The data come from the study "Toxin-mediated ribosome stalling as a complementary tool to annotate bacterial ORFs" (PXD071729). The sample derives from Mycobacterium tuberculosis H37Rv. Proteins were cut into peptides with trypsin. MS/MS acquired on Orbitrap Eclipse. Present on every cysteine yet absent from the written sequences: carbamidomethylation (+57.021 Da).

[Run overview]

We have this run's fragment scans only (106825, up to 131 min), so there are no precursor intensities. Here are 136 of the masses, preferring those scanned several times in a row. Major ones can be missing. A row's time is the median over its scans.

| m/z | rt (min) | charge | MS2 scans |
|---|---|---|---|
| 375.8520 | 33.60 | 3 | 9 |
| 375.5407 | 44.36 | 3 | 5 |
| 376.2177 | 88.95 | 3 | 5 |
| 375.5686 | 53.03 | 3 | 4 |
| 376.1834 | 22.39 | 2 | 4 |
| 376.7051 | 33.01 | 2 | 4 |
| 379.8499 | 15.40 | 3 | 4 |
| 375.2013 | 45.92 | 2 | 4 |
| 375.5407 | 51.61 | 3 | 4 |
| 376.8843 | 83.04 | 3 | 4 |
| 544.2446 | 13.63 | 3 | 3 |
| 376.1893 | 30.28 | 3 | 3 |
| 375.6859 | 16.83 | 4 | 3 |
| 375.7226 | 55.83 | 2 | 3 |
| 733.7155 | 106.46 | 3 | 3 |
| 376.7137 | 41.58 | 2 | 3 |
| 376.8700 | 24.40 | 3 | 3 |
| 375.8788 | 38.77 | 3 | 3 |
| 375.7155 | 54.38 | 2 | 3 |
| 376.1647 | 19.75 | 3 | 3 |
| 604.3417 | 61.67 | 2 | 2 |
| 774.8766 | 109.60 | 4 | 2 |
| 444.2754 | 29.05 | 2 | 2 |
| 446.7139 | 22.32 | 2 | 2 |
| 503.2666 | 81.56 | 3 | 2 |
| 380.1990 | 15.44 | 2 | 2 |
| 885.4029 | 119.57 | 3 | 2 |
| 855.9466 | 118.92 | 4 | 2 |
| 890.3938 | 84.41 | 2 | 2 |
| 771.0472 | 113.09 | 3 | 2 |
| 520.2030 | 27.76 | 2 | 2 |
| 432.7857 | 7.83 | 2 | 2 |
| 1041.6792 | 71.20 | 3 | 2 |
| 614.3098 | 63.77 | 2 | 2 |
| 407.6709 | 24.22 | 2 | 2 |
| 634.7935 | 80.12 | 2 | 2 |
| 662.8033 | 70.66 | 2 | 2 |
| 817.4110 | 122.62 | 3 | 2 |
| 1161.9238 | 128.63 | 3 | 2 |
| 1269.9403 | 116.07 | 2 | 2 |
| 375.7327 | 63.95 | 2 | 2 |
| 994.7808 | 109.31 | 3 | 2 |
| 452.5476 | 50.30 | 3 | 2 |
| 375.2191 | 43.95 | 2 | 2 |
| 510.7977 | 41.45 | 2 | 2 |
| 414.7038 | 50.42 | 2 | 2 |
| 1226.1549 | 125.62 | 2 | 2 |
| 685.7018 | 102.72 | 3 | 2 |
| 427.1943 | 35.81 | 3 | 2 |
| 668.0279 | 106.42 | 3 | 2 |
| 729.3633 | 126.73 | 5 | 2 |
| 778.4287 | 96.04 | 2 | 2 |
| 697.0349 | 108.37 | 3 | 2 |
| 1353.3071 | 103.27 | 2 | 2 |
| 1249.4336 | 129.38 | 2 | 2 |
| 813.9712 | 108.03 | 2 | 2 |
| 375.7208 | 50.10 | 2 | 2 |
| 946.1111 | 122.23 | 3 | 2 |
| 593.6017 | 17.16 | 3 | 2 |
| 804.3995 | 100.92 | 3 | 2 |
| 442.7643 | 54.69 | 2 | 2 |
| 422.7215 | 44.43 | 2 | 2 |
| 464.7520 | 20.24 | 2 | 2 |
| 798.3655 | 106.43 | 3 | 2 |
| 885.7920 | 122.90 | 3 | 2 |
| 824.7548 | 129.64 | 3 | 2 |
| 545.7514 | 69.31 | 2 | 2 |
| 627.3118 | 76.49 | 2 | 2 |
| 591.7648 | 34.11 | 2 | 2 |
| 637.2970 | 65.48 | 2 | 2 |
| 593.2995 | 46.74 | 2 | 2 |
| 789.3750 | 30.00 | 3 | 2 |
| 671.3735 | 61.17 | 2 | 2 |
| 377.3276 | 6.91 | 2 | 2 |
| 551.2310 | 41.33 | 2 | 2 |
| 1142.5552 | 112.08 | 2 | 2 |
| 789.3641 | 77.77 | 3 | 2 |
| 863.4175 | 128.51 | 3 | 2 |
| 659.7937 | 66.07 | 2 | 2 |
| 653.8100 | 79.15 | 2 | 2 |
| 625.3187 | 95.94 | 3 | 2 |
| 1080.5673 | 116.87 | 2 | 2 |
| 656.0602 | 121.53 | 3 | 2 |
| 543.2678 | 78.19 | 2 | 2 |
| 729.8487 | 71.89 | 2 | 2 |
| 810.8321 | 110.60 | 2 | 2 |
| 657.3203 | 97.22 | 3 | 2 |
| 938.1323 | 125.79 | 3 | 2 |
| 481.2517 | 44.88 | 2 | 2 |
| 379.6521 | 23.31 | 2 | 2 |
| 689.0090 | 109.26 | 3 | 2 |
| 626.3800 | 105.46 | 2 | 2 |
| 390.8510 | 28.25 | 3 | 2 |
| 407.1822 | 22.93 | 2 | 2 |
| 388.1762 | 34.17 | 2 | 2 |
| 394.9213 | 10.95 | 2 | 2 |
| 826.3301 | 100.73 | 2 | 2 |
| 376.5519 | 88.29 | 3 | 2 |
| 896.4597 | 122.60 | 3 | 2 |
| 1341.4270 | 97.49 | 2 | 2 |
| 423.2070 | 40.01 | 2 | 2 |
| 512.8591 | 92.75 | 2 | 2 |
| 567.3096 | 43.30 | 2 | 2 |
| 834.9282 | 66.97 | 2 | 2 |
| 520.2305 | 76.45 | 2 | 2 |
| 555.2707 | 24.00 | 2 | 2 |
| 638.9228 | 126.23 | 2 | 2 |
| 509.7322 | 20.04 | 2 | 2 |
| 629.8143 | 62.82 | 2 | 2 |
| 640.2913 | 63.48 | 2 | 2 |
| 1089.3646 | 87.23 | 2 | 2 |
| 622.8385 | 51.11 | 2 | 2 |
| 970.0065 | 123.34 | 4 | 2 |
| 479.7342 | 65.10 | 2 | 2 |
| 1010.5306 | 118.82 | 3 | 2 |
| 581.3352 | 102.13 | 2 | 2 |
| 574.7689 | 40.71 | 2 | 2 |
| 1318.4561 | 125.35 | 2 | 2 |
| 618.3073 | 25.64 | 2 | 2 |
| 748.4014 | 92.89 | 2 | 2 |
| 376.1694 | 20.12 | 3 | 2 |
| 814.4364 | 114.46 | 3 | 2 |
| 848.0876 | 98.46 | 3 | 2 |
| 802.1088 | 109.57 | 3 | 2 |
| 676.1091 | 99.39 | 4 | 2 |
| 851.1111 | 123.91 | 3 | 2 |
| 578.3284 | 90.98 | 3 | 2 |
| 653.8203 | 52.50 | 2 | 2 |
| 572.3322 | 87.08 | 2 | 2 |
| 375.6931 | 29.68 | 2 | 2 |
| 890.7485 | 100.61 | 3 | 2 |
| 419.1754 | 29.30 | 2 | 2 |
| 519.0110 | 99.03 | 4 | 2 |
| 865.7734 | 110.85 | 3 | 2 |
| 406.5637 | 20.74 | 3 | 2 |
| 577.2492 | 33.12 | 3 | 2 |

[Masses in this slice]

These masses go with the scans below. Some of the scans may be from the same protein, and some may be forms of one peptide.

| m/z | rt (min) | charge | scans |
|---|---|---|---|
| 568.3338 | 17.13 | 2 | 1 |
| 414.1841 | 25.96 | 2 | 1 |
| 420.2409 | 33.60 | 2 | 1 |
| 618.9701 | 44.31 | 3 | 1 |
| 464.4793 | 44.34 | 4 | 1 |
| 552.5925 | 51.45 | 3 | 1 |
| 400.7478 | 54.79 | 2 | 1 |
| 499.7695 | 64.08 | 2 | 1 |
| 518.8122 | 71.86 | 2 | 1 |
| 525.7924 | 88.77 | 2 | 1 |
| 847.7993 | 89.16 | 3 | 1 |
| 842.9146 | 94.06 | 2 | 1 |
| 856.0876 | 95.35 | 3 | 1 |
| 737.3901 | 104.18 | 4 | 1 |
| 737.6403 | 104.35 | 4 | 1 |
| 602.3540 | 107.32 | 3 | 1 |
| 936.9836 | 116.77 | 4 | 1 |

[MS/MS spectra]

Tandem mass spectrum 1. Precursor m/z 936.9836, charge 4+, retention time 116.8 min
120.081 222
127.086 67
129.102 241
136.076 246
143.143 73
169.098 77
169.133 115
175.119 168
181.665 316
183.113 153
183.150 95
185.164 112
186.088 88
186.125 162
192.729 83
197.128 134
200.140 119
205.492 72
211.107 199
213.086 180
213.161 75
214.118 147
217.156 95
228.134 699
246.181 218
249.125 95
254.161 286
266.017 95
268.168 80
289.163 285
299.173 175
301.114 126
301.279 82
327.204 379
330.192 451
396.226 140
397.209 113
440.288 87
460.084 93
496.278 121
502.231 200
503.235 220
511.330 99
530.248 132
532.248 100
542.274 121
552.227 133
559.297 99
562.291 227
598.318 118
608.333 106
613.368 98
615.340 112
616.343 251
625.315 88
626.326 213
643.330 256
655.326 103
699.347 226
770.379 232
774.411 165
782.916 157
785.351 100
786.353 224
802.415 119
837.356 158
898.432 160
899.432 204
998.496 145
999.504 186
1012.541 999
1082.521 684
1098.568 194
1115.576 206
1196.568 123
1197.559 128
Peptide matches:
* LNVLANIVGKPYSQIFTEFEGNLNPSQAHGSGDVK with an M+1 precursor: 90%
Source protein: Multifunctional 2-oxoglutarate metabolism enzyme (kgd, P9WIS5)
Annotated peaks:
mz,ion
120.081,imm F
129.102,y1-H2O
136.076,imm Y
200.140,a2
211.107,b2-NH3
228.134,b2
246.181,y2
299.173,internal LAN
301.114,internal EGN
327.204,b3
440.288,b4
511.330,b5
562.291,y6
608.333,b6-NH3
655.326,y13^2
699.347,y7
770.379,y8
898.432,y9
899.432,y9 M+1
1082.521,y11
1196.568,y12

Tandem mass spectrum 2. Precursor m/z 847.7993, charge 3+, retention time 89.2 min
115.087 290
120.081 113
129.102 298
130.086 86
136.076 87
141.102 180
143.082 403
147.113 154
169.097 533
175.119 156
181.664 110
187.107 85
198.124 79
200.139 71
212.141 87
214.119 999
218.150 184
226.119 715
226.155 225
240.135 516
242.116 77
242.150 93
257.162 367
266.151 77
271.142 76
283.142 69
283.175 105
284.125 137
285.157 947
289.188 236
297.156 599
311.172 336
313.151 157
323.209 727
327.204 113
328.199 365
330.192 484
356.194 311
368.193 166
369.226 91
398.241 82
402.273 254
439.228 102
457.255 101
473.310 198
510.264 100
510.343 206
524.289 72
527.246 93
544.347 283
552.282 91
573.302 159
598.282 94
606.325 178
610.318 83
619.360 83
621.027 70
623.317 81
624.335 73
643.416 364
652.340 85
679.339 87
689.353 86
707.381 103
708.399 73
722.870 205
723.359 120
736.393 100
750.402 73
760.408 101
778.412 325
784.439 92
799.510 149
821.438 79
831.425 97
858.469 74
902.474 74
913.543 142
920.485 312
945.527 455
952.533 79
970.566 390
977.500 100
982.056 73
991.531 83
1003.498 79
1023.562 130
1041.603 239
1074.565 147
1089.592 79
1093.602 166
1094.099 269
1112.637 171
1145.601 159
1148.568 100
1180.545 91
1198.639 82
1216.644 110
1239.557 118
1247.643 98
Peptide matches:
* AAAAAPQAPPKPADTAAAGNGVVAALAAK: 99%
Source protein: Multifunctional 2-oxoglutarate metabolism enzyme (kgd, P9WIS5)
Annotated peaks:
mz,ion
115.087,a2
129.102,y1-H2O
130.086,y1-NH3
143.082,b2
147.113,y1
200.139,y2-H2O
214.119,b3
218.150,y2
240.135,internal AAP
242.150,internal VAA
257.162,a4
266.151,internal APP
271.142,internal NGV
284.125,internal PAD
285.157,b4
289.188,y3
297.156,internal APQ
311.172,internal AAAP
323.209,internal PPK
327.204,internal GVVA
328.199,a5
356.194,b5
368.193,internal AAPQ
402.273,y4
473.310,y5
527.246,internal PADTAA
544.347,y6
606.325,internal PPKPAD
610.318,internal PKPADT
619.360,internal PQAPPK
643.416,y7
652.340,b8
799.510,y9
913.543,y10
945.527,y21^2
970.566,y11
1041.603,y12
1093.602,y24^2
1094.099,y24^2 M+1
1112.637,y13

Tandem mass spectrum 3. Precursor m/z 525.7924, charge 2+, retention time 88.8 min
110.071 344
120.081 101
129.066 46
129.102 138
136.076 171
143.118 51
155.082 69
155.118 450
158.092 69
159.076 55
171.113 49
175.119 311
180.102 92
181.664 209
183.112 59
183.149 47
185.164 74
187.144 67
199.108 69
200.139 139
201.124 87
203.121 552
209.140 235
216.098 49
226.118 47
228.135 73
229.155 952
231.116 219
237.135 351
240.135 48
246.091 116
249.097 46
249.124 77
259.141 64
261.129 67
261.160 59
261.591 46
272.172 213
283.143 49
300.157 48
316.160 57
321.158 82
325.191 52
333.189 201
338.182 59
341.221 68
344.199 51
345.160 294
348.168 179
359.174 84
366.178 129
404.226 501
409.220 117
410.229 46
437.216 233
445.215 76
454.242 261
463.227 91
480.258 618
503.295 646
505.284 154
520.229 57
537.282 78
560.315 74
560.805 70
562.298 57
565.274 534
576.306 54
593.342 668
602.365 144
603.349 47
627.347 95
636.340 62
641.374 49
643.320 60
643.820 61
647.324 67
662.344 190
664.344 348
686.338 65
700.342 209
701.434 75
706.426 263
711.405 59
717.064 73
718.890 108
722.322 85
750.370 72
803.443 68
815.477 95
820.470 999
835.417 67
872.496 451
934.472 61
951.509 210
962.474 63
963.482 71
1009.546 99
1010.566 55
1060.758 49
Peptide matches:
* VMNLIAAYR: 99%
Source protein: Multifunctional 2-oxoglutarate metabolism enzyme (kgd, P9WIS5)
Annotated peaks:
mz,ion
136.076,imm Y
158.092,y1-NH3
175.119,y1
203.121,a2
231.116,b2
321.158,y2-NH3
338.182,y2
341.221,internal NLI
345.160,b3
359.174,internal MNL
409.220,y3
463.227,y4-NH3
480.258,y4
593.342,y5
706.426,y6
803.443,y7-NH3
820.470,y7
951.509,y8
Likely interfering peptide: HVEAQVIADQHGNVVVAGTR, charge 4, m/z 525.78; its peaks: b2 237.135, y3 333.189, b3 366.178, y4 404.226, b4 437.216, y5 503.295, b5 565.274, y6 602.365, b6 664.344, y7 701.434, y8 815.477, y9 872.496

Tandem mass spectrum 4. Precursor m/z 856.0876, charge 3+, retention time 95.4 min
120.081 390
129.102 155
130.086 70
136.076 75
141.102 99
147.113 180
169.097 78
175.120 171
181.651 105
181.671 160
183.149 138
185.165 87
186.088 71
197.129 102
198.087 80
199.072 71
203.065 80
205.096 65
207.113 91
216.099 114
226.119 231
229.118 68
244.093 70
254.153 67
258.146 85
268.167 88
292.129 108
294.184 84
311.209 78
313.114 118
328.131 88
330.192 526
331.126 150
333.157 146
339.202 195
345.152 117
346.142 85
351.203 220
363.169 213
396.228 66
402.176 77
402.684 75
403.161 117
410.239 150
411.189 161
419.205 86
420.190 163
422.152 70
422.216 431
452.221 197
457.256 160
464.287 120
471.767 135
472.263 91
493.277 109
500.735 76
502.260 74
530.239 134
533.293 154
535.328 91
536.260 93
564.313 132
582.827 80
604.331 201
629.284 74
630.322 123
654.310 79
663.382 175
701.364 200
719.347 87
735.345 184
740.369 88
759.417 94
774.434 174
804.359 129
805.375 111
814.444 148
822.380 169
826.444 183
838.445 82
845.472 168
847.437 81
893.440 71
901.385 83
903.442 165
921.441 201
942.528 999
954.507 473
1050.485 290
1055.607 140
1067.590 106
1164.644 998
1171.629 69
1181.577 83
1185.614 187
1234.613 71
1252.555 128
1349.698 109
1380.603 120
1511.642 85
Peptide matches:
* HGVQPSESVESDQMIPAGLATAVDK: 99%
Source protein: Multifunctional 2-oxoglutarate metabolism enzyme (kgd, P9WIS5)
Annotated peaks:
mz,ion
129.102,y1-H2O
130.086,y1-NH3
147.113,y1
226.119,internal PAG
258.146,y5-H2O^2
313.114,internal SDQ-H2O
331.126,internal SDQ
339.202,internal IPAG
402.684,b8-H2O^2
410.239,internal PAGLA
422.216,b4
452.221,b9-H2O^2
471.767,y10^2
533.293,y5
604.331,y6
735.345,b7
774.434,y8
804.359,b8-H2O
822.380,b8
845.472,y9
903.442,b9-H2O
921.441,b9
942.528,y10
1050.485,b10
1055.607,y11
1252.555,b12
1380.603,b13
1511.642,b14
Likely interfering peptide: QSFGQPIGAYQAIGFK, charge 2, m/z 856.44; its peaks: b2 216.099, y3 351.203, b3 363.169, b4 420.190, y4 464.287, y5 535.328, y6 663.382, y7 826.444, y9 954.507, y10 1067.590, y11 1164.644

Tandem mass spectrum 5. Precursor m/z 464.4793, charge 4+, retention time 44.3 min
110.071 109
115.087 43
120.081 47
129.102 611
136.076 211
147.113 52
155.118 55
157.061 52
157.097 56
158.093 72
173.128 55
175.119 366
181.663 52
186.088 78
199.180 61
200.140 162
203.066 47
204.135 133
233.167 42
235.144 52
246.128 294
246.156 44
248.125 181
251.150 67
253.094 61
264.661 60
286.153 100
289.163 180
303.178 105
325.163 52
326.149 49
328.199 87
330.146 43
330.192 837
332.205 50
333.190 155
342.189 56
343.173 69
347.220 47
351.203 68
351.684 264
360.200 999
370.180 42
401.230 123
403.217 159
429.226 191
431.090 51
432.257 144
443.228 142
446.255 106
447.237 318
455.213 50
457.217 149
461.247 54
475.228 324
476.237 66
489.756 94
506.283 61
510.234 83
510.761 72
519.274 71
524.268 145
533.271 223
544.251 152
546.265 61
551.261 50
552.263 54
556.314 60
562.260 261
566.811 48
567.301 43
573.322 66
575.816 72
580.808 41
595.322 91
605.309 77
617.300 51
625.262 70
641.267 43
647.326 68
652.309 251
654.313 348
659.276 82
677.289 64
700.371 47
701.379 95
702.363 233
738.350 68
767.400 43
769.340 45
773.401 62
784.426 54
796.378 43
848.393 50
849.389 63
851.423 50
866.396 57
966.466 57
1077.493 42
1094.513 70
Peptide matches:
* AKQDLLDHGSIDSDGQR: 99%
Source protein: Multifunctional 2-oxoglutarate metabolism enzyme (kgd, P9WIS5)
Annotated peaks:
mz,ion
110.071,imm H
158.093,y1-NH3
175.119,y1
200.140,b2
286.153,y2-NH3
303.178,y2
328.199,b3
330.146,y6-H2O^2
342.189,y3-H2O
343.173,y3-NH3
360.200,y3
443.228,b4
457.217,y4-H2O
461.247,b8^2
475.228,y4
489.756,b9^2
524.268,b10-H2O^2
533.271,b10^2
544.251,y5-H2O
556.314,b5
562.260,y5
580.808,b11-H2O^2
647.326,b12^2
659.276,y6-H2O
677.289,y6
767.400,b7-NH3
784.426,b7

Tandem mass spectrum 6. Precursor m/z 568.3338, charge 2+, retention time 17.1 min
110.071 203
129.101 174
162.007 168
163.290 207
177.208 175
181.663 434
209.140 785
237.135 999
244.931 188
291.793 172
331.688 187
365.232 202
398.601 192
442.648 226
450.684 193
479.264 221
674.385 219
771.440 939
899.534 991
Peptide matches:
* HVKPTVAQQK: 90%
Source protein: Multifunctional 2-oxoglutarate metabolism enzyme (kgd, P9WIS5)
Annotated peaks:
mz,ion
110.071,imm H
129.101,y1-H2O
209.140,a2
237.135,b2
365.232,b3
674.385,y6
771.440,y7
899.534,y8

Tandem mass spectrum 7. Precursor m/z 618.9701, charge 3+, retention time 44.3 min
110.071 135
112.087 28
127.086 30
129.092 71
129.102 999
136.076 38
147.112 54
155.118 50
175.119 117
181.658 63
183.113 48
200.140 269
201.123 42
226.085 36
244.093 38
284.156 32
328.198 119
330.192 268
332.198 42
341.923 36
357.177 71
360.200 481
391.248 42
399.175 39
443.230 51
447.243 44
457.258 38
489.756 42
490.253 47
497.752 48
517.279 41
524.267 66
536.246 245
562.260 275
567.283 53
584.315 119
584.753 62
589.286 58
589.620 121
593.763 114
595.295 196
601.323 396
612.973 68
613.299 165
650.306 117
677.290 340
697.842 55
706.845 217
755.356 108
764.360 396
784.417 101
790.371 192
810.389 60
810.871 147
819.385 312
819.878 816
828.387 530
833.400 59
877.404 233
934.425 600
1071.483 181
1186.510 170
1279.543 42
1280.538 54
Same neutral mass as scan 5, in a different charge state and at about the same time. Shared peaks include scan 5's b3, b4, b7, b9^2, y1, y3, y5 and y6.
Peptide matches:
* AKQDLLDHGSIDSDGQR: 99%
Source protein: Multifunctional 2-oxoglutarate metabolism enzyme (kgd, P9WIS5)
Annotated peaks:
mz,ion
110.071,imm H
112.087,imm R-NH3
175.119,y1
183.113,b2-NH3
200.140,b2
201.123,internal SI
244.093,internal QD
328.198,b3
357.177,internal QDL
360.200,y3
443.230,b4
489.756,b9^2
524.267,b10-H2O^2
536.246,y10^2
562.260,y5
584.753,y11-H2O^2
593.763,y11^2
595.295,y16^3
612.973,precursor-H2O^3
613.299,precursor-NH3^3
650.306,y12^2
677.290,y6
697.842,y13-H2O^2
706.845,y13^2
755.356,y14-H2O^2
764.360,y14^2
784.417,b7
790.371,y7
819.385,y15-H2O^2
819.878,y15-NH3^2
828.387,y15^2
877.404,y8
934.425,y9
1071.483,y10
1186.510,y11

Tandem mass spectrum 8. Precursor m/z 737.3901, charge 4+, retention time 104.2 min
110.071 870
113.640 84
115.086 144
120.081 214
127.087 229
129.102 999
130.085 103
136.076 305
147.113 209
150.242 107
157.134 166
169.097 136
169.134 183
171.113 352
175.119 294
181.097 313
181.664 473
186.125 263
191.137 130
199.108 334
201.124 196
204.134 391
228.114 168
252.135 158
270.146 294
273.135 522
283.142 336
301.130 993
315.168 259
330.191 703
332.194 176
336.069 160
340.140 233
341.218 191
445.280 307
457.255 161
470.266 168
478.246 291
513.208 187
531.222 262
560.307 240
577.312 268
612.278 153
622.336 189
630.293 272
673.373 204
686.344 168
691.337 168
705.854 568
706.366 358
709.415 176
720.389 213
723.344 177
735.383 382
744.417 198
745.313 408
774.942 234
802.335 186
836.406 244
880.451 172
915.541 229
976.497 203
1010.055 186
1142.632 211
Peptide matches:
* HYTEVDGKPTAVTPAHTNLGLAIDLQGK: 90%
Source protein: Multifunctional 2-oxoglutarate metabolism enzyme (kgd, P9WIS5)
Annotated peaks:
mz,ion
110.071,imm H
129.102,y1-H2O
130.085,y1-NH3
136.076,imm Y
147.113,y1
186.125,y2-H2O
204.134,y2
252.135,internal PTA-H2O
270.146,internal PTA
273.135,a2
301.130,b2
315.168,y3-NH3
332.194,y3
445.280,y4
513.208,b4-H2O
531.222,b4
560.307,y5
612.278,b5-H2O
630.293,b5
691.337,b13-H2O^2
744.417,y7
745.313,b6
802.335,b7

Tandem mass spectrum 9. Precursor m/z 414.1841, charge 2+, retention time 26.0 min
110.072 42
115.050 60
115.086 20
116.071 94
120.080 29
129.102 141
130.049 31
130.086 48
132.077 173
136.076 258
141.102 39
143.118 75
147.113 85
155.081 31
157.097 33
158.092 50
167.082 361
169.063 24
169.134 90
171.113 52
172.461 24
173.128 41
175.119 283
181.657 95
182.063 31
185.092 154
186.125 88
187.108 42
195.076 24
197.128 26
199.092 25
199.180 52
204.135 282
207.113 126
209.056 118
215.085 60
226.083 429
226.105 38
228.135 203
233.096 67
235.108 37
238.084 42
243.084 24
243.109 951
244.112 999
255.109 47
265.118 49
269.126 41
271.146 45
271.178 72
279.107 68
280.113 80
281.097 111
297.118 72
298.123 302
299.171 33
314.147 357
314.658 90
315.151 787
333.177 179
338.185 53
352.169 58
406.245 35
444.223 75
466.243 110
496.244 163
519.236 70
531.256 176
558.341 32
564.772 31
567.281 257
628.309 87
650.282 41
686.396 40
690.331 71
Peptide matches:
* EMAYEGK: 90%
Source protein: Multifunctional 2-oxoglutarate metabolism enzyme (kgd, P9WIS5)
Annotated peaks:
mz,ion
129.102,y1-H2O
130.086,y1-NH3
136.076,imm Y
147.113,y1
186.125,y2-H2O
187.108,y2-NH3
204.135,y2
233.096,a2
333.177,y3
496.244,y4
567.281,y5

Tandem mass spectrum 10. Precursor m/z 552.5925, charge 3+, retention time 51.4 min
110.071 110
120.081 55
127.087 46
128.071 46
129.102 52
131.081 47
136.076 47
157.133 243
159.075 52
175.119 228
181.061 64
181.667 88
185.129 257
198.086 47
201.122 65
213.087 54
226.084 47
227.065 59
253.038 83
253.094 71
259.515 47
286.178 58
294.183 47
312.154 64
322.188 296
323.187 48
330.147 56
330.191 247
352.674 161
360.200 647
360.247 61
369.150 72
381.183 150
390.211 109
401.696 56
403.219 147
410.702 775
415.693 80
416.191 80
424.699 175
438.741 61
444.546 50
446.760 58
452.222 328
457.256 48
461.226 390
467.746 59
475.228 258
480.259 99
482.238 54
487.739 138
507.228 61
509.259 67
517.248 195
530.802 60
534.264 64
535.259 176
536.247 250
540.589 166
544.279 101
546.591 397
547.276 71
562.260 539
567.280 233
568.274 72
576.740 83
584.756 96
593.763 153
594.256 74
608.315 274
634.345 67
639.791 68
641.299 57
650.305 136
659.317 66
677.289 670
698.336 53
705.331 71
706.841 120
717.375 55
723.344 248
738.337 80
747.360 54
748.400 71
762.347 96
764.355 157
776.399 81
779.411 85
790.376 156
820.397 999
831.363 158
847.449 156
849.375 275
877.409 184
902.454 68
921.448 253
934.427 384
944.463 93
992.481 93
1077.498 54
Compared with scan 5, the neutral mass is about 199.13 Da lighter. Shared peaks include that scan's y1, y3, y4, y5 and y6.
Peptide matches:
* QDLLDHGSIDSDGQR: 99%
Source protein: Multifunctional 2-oxoglutarate metabolism enzyme (kgd, P9WIS5)
Annotated peaks:
mz,ion
110.071,imm H
175.119,y1
226.084,b2-H2O
227.065,b2-NH3
253.094,internal DH
330.147,y6-H2O^2
352.674,b6-H2O^2
360.200,y3
381.183,b7-H2O^2
424.699,b8-H2O^2
475.228,y4
536.247,y10^2
546.591,precursor-H2O^3
562.260,y5
567.280,b5-H2O
584.756,y11-H2O^2
593.763,y11^2
639.791,b12-H2O^2
641.299,y12-H2O^2
650.305,y12^2
677.289,y6
698.336,y13-NH3^2
705.331,b6-NH3
706.841,y13^2
762.347,b7-NH3
764.355,y14^2
790.376,y7
849.375,b8-NH3
877.409,y8
934.427,y9
1077.498,b10-NH3
Likely interfering peptide: LATPDQGFTR, charge 2, m/z 553.29; its peaks: b2 185.129, b3 286.178, y4 480.259, y5 608.315, y6 723.344, y7 820.397, y8 921.448, y9 992.481

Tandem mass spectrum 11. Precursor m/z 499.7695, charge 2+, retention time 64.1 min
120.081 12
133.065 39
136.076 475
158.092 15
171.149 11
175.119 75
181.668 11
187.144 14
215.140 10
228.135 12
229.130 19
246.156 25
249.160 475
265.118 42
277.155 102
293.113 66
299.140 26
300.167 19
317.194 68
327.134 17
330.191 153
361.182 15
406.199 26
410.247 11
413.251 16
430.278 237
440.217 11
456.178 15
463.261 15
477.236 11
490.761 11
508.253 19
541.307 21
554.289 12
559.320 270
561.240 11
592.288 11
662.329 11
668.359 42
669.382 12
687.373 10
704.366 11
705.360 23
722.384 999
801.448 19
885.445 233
Peptide matches:
* LYYELAAR: 99%
Source protein: Multifunctional 2-oxoglutarate metabolism enzyme (kgd, P9WIS5)
Annotated peaks:
mz,ion
136.076,imm Y
158.092,y1-NH3
175.119,y1
229.130,y2-NH3
246.156,y2
249.160,a2
265.118,internal YE-CO
277.155,b2
293.113,internal YE
299.140,internal YY-CO
300.167,y3-NH3
317.194,y3
327.134,internal YY
406.199,internal YEL
413.251,y4-NH3
430.278,y4
440.217,b3
456.178,internal YYE
477.236,internal YELA
490.761,precursor-H2O^2
541.307,y5-H2O
559.320,y5
704.366,y6-H2O
705.360,y6-NH3
722.384,y6
885.445,y7

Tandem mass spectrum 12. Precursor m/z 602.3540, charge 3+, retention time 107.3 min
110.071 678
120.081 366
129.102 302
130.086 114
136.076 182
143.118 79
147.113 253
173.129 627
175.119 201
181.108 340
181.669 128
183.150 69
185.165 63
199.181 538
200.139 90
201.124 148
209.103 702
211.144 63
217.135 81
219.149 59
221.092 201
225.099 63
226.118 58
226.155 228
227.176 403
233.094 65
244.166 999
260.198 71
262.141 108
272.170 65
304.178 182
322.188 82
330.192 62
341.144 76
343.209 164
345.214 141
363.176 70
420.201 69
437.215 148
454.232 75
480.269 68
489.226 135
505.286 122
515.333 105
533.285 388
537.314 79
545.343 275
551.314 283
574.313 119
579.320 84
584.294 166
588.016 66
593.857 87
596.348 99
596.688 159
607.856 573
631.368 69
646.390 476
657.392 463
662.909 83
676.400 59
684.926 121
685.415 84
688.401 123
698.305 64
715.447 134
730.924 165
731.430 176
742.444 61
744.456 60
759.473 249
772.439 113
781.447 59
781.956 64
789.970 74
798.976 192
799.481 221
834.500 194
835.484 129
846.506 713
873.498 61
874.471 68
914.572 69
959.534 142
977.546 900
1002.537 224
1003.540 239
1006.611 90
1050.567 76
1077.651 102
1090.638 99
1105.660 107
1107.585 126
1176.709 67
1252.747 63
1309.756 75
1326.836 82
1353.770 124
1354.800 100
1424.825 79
Peptide matches:
* HALDGIQRPLIVFTPK: 99%
Source protein: Multifunctional 2-oxoglutarate metabolism enzyme (kgd, P9WIS5)
Annotated peaks:
mz,ion
110.071,imm H
120.081,imm F
129.102,y1-H2O
130.086,y1-NH3
147.113,y1
181.108,a2
209.103,b2
226.155,y2-H2O
244.166,y2
304.178,b3-H2O
322.188,b3
345.214,y3
437.215,b4
551.314,b10^2
596.348,precursor-H2O^3
596.688,precursor-H2O^3 M+1
607.856,b11^2
657.392,b12^2
684.926,y12^2
730.924,b13^2
731.430,b13^2 M+1
742.444,y13^2
772.439,b14-H2O^2
781.447,b14^2
789.970,y14-H2O^2
798.976,y14^2
799.481,y14^2 M+1
834.500,y15^2
914.572,y8
Likely interfering peptide: SIEELEELLK, charge 2, m/z 601.83; its peaks: b2 201.124, y2 260.198, y5 631.368, y6 744.456, y7 873.498, y8 1002.537

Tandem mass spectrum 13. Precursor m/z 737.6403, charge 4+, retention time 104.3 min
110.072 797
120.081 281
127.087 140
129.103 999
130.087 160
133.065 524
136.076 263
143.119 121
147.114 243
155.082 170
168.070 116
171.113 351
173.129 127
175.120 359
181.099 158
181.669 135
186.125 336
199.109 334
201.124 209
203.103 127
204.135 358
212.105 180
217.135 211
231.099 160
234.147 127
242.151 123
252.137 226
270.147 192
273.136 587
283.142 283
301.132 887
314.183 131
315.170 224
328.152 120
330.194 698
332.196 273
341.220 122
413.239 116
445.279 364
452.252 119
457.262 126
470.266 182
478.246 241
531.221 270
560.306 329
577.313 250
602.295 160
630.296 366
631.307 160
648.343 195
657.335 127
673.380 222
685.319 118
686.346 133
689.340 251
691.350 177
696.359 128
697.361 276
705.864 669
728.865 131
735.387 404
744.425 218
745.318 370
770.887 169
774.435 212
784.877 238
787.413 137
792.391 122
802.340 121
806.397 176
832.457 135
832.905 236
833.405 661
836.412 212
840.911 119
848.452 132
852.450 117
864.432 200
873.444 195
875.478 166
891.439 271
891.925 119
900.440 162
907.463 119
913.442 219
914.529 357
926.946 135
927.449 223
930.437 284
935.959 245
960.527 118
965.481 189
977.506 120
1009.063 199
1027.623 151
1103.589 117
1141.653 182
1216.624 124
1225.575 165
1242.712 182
Peptide matches:
* HYTEVDGKPTAVTPAHTNLGLAIDLQGK with an M+1 precursor: 99%
Source protein: Multifunctional 2-oxoglutarate metabolism enzyme (kgd, P9WIS5)
Annotated peaks:
mz,ion
110.072,imm H
129.103,y1-H2O
130.087,y1-NH3
136.076,imm Y
147.114,y1
186.125,y2-H2O
204.135,y2
242.151,internal GLA
252.137,internal PTA-H2O
270.147,internal PTA
273.136,a2
301.132,b2
314.183,y3-H2O
315.170,y3-NH3
332.196,y3
413.239,internal LAID
445.279,y4
470.266,internal IDLQ
531.221,b4
560.306,y5
602.295,a5
630.296,b5
691.350,b13-H2O^2
697.361,b20^3
744.425,y7
745.318,b6
774.435,y15^2
802.340,b7
914.529,y9
930.437,b8
960.527,y19^2
1009.063,y20^2
1027.623,y10
1141.653,y11
1242.712,y12

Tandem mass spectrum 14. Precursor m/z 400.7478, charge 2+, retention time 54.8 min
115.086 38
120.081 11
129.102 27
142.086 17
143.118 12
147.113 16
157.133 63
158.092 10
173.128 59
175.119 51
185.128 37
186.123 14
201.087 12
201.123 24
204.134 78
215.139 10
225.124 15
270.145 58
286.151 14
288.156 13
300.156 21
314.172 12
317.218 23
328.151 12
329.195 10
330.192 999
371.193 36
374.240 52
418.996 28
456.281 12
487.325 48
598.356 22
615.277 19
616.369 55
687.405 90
Peptide matches:
* IAELGIGK: 99%
Source protein: Multifunctional 2-oxoglutarate metabolism enzyme (kgd, P9WIS5)
Annotated peaks:
mz,ion
129.102,y1-H2O
147.113,y1
157.133,a2
185.128,b2
186.123,y2-H2O
204.134,y2
300.156,internal ELG
314.172,b3
317.218,y3
371.193,internal AELG
374.240,y4
487.325,y5
598.356,y6-H2O
616.369,y6
687.405,y7

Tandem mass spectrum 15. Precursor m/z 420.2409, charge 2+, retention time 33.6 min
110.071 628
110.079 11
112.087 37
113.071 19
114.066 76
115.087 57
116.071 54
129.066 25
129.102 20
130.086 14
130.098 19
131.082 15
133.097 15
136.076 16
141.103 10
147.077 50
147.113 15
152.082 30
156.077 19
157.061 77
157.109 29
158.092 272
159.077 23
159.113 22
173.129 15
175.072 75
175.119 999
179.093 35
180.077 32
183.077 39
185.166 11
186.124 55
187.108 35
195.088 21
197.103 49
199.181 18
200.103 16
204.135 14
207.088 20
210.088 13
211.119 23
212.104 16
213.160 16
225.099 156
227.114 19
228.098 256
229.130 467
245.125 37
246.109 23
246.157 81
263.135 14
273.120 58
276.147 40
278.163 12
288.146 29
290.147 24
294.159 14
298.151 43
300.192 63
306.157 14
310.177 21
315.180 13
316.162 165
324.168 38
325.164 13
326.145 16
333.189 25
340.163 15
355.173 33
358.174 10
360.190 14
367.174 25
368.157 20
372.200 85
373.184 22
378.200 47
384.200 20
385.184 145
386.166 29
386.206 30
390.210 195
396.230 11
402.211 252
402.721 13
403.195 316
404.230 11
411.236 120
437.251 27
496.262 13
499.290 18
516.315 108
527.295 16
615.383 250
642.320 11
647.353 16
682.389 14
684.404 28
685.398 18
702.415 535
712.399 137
Peptide matches:
* HSVLIDR: 99%
Source protein: Multifunctional 2-oxoglutarate metabolism enzyme (kgd, P9WIS5)
Annotated peaks:
mz,ion
110.071,imm H
112.087,imm R-NH3
157.109,y1-H2O
158.092,y1-NH3
159.113,internal SV-CO
175.119,y1
185.166,internal VL-CO
187.108,internal SV
197.103,a2
207.088,b2-H2O
213.160,internal VL
225.099,b2
273.120,y2-NH3
290.147,y2
300.192,internal SVL
306.157,b3-H2O
324.168,b3
333.189,b6^2
386.206,y3-NH3
411.236,precursor-H2O^2
437.251,b4
499.290,y4-NH3
516.315,y4
615.383,y5
647.353,b6-H2O
684.404,y6-H2O
702.415,y6

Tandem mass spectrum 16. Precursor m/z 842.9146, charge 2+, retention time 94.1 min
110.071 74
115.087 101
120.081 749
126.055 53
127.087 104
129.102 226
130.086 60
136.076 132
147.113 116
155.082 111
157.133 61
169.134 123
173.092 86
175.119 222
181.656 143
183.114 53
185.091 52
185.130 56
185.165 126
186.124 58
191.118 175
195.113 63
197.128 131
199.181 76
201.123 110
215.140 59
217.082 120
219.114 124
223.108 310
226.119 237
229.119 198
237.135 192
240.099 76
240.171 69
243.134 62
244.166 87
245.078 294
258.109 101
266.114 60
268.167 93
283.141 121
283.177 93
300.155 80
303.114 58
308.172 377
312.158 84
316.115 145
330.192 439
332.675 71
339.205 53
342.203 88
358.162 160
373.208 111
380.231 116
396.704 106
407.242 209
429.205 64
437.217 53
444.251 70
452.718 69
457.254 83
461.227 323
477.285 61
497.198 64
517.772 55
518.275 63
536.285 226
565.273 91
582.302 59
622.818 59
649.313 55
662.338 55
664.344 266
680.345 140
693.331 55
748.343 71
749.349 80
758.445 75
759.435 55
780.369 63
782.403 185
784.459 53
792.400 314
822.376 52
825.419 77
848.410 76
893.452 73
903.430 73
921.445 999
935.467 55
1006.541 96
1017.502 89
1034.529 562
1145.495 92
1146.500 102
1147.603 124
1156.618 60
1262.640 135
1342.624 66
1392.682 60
Peptide matches:
* VHAVEQQEILDEAFG: 99%
Source protein: Multifunctional 2-oxoglutarate metabolism enzyme (kgd, P9WIS5)
Annotated peaks:
mz,ion
110.071,imm H
120.081,imm F
191.118,internal AF-CO
201.123,internal VE-CO
215.140,internal EI-CO
217.082,internal DE-CO
219.114,internal AF
223.108,y2
229.119,internal VE
237.135,b2
240.099,internal EQ-H2O
243.134,internal EI
245.078,internal DE
258.109,internal EQ
300.155,internal AVE
308.172,b3
316.115,internal DEA
342.203,internal ILD
358.162,internal LDE
396.704,b7^2
407.242,b4
437.217,internal HAVE
461.227,b8^2
517.772,b9^2
518.275,b5-H2O
536.285,b5
622.818,b11-H2O^2
664.344,b6
792.400,b7
893.452,a8
903.430,b8-H2O
921.445,b8
1006.541,a9
1017.502,b9-NH3
1034.529,b9
1147.603,b10
1262.640,b11

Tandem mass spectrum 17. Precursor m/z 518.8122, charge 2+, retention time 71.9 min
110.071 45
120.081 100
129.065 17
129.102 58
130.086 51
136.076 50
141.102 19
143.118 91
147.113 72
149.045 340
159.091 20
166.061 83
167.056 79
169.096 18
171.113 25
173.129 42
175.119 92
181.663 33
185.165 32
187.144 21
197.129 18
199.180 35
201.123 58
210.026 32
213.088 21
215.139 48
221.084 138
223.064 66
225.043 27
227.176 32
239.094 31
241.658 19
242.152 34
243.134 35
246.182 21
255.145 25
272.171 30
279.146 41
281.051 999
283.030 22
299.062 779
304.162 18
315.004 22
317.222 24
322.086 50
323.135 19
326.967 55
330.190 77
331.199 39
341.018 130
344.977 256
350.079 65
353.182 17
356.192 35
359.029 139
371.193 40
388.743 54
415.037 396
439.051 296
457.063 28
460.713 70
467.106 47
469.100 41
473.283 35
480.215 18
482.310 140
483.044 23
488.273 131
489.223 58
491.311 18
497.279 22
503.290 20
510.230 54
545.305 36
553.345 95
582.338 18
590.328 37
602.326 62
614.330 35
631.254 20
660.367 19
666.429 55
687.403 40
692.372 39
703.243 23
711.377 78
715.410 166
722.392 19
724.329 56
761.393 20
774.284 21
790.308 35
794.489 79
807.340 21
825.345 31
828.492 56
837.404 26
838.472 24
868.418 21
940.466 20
Peptide matches:
* LEQLAPLPR: 90%
Source protein: Multifunctional 2-oxoglutarate metabolism enzyme (kgd, P9WIS5)
Annotated peaks:
mz,ion
175.119,y1
215.139,a2
241.658,y4^2
243.134,b2
255.145,y2-NH3
272.171,y2
353.182,b3-H2O
371.193,b3
482.310,y4
553.345,y5
666.429,y6
794.489,y7

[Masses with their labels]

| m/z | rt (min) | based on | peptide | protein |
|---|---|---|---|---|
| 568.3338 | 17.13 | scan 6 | HVKPTVAQQK | kgd |
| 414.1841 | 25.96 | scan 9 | EMAYEGK | kgd |
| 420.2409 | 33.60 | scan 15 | HSVLIDR | kgd |
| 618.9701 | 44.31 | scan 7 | AKQDLLDHGSIDSDGQR | kgd |
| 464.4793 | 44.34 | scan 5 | AKQDLLDHGSIDSDGQR | kgd |
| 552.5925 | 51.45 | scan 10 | QDLLDHGSIDSDGQR | kgd |
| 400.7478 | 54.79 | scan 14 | IAELGIGK | kgd |
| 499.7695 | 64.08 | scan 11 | LYYELAAR | kgd |
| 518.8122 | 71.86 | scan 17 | LEQLAPLPR | kgd |
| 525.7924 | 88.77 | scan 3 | VMNLIAAYR | kgd |
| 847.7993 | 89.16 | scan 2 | AAAAAPQAPPKPADTAAAGNGVVAALAAK | kgd |
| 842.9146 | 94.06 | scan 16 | VHAVEQQEILDEAFG | kgd |
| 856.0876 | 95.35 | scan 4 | HGVQPSESVESDQMIPAGLATAVDK | kgd |
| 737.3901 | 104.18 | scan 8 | HYTEVDGKPTAVTPAHTNLGLAIDLQGK | kgd |
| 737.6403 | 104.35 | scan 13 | HYTEVDGKPTAVTPAHTNLGLAIDLQGK with an M+1 precursor | kgd |
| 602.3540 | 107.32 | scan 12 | HALDGIQRPLIVFTPK | kgd |
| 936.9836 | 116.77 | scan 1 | LNVLANIVGKPYSQIFTEFEGNLNPSQAHGSGDVK with an M+1 precursor | kgd |

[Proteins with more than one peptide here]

- Scans 1, 2, 3, 4, 5, 6, 7, 8, 9, 10, 11, 12, 13, 14, 15, 16 and 17: 15 peptides of Multifunctional 2-oxoglutarate metabolism enzyme (kgd, P9WIS5). These scans cover residues 64-92, 180-207, 299-306, 372-380, 473-482, 545-579, 621-637, 817-841, 873-879, 916-922, 1059-1074, 1123-1130, 1144-1152 and 1217-1231 of its 1231 residues.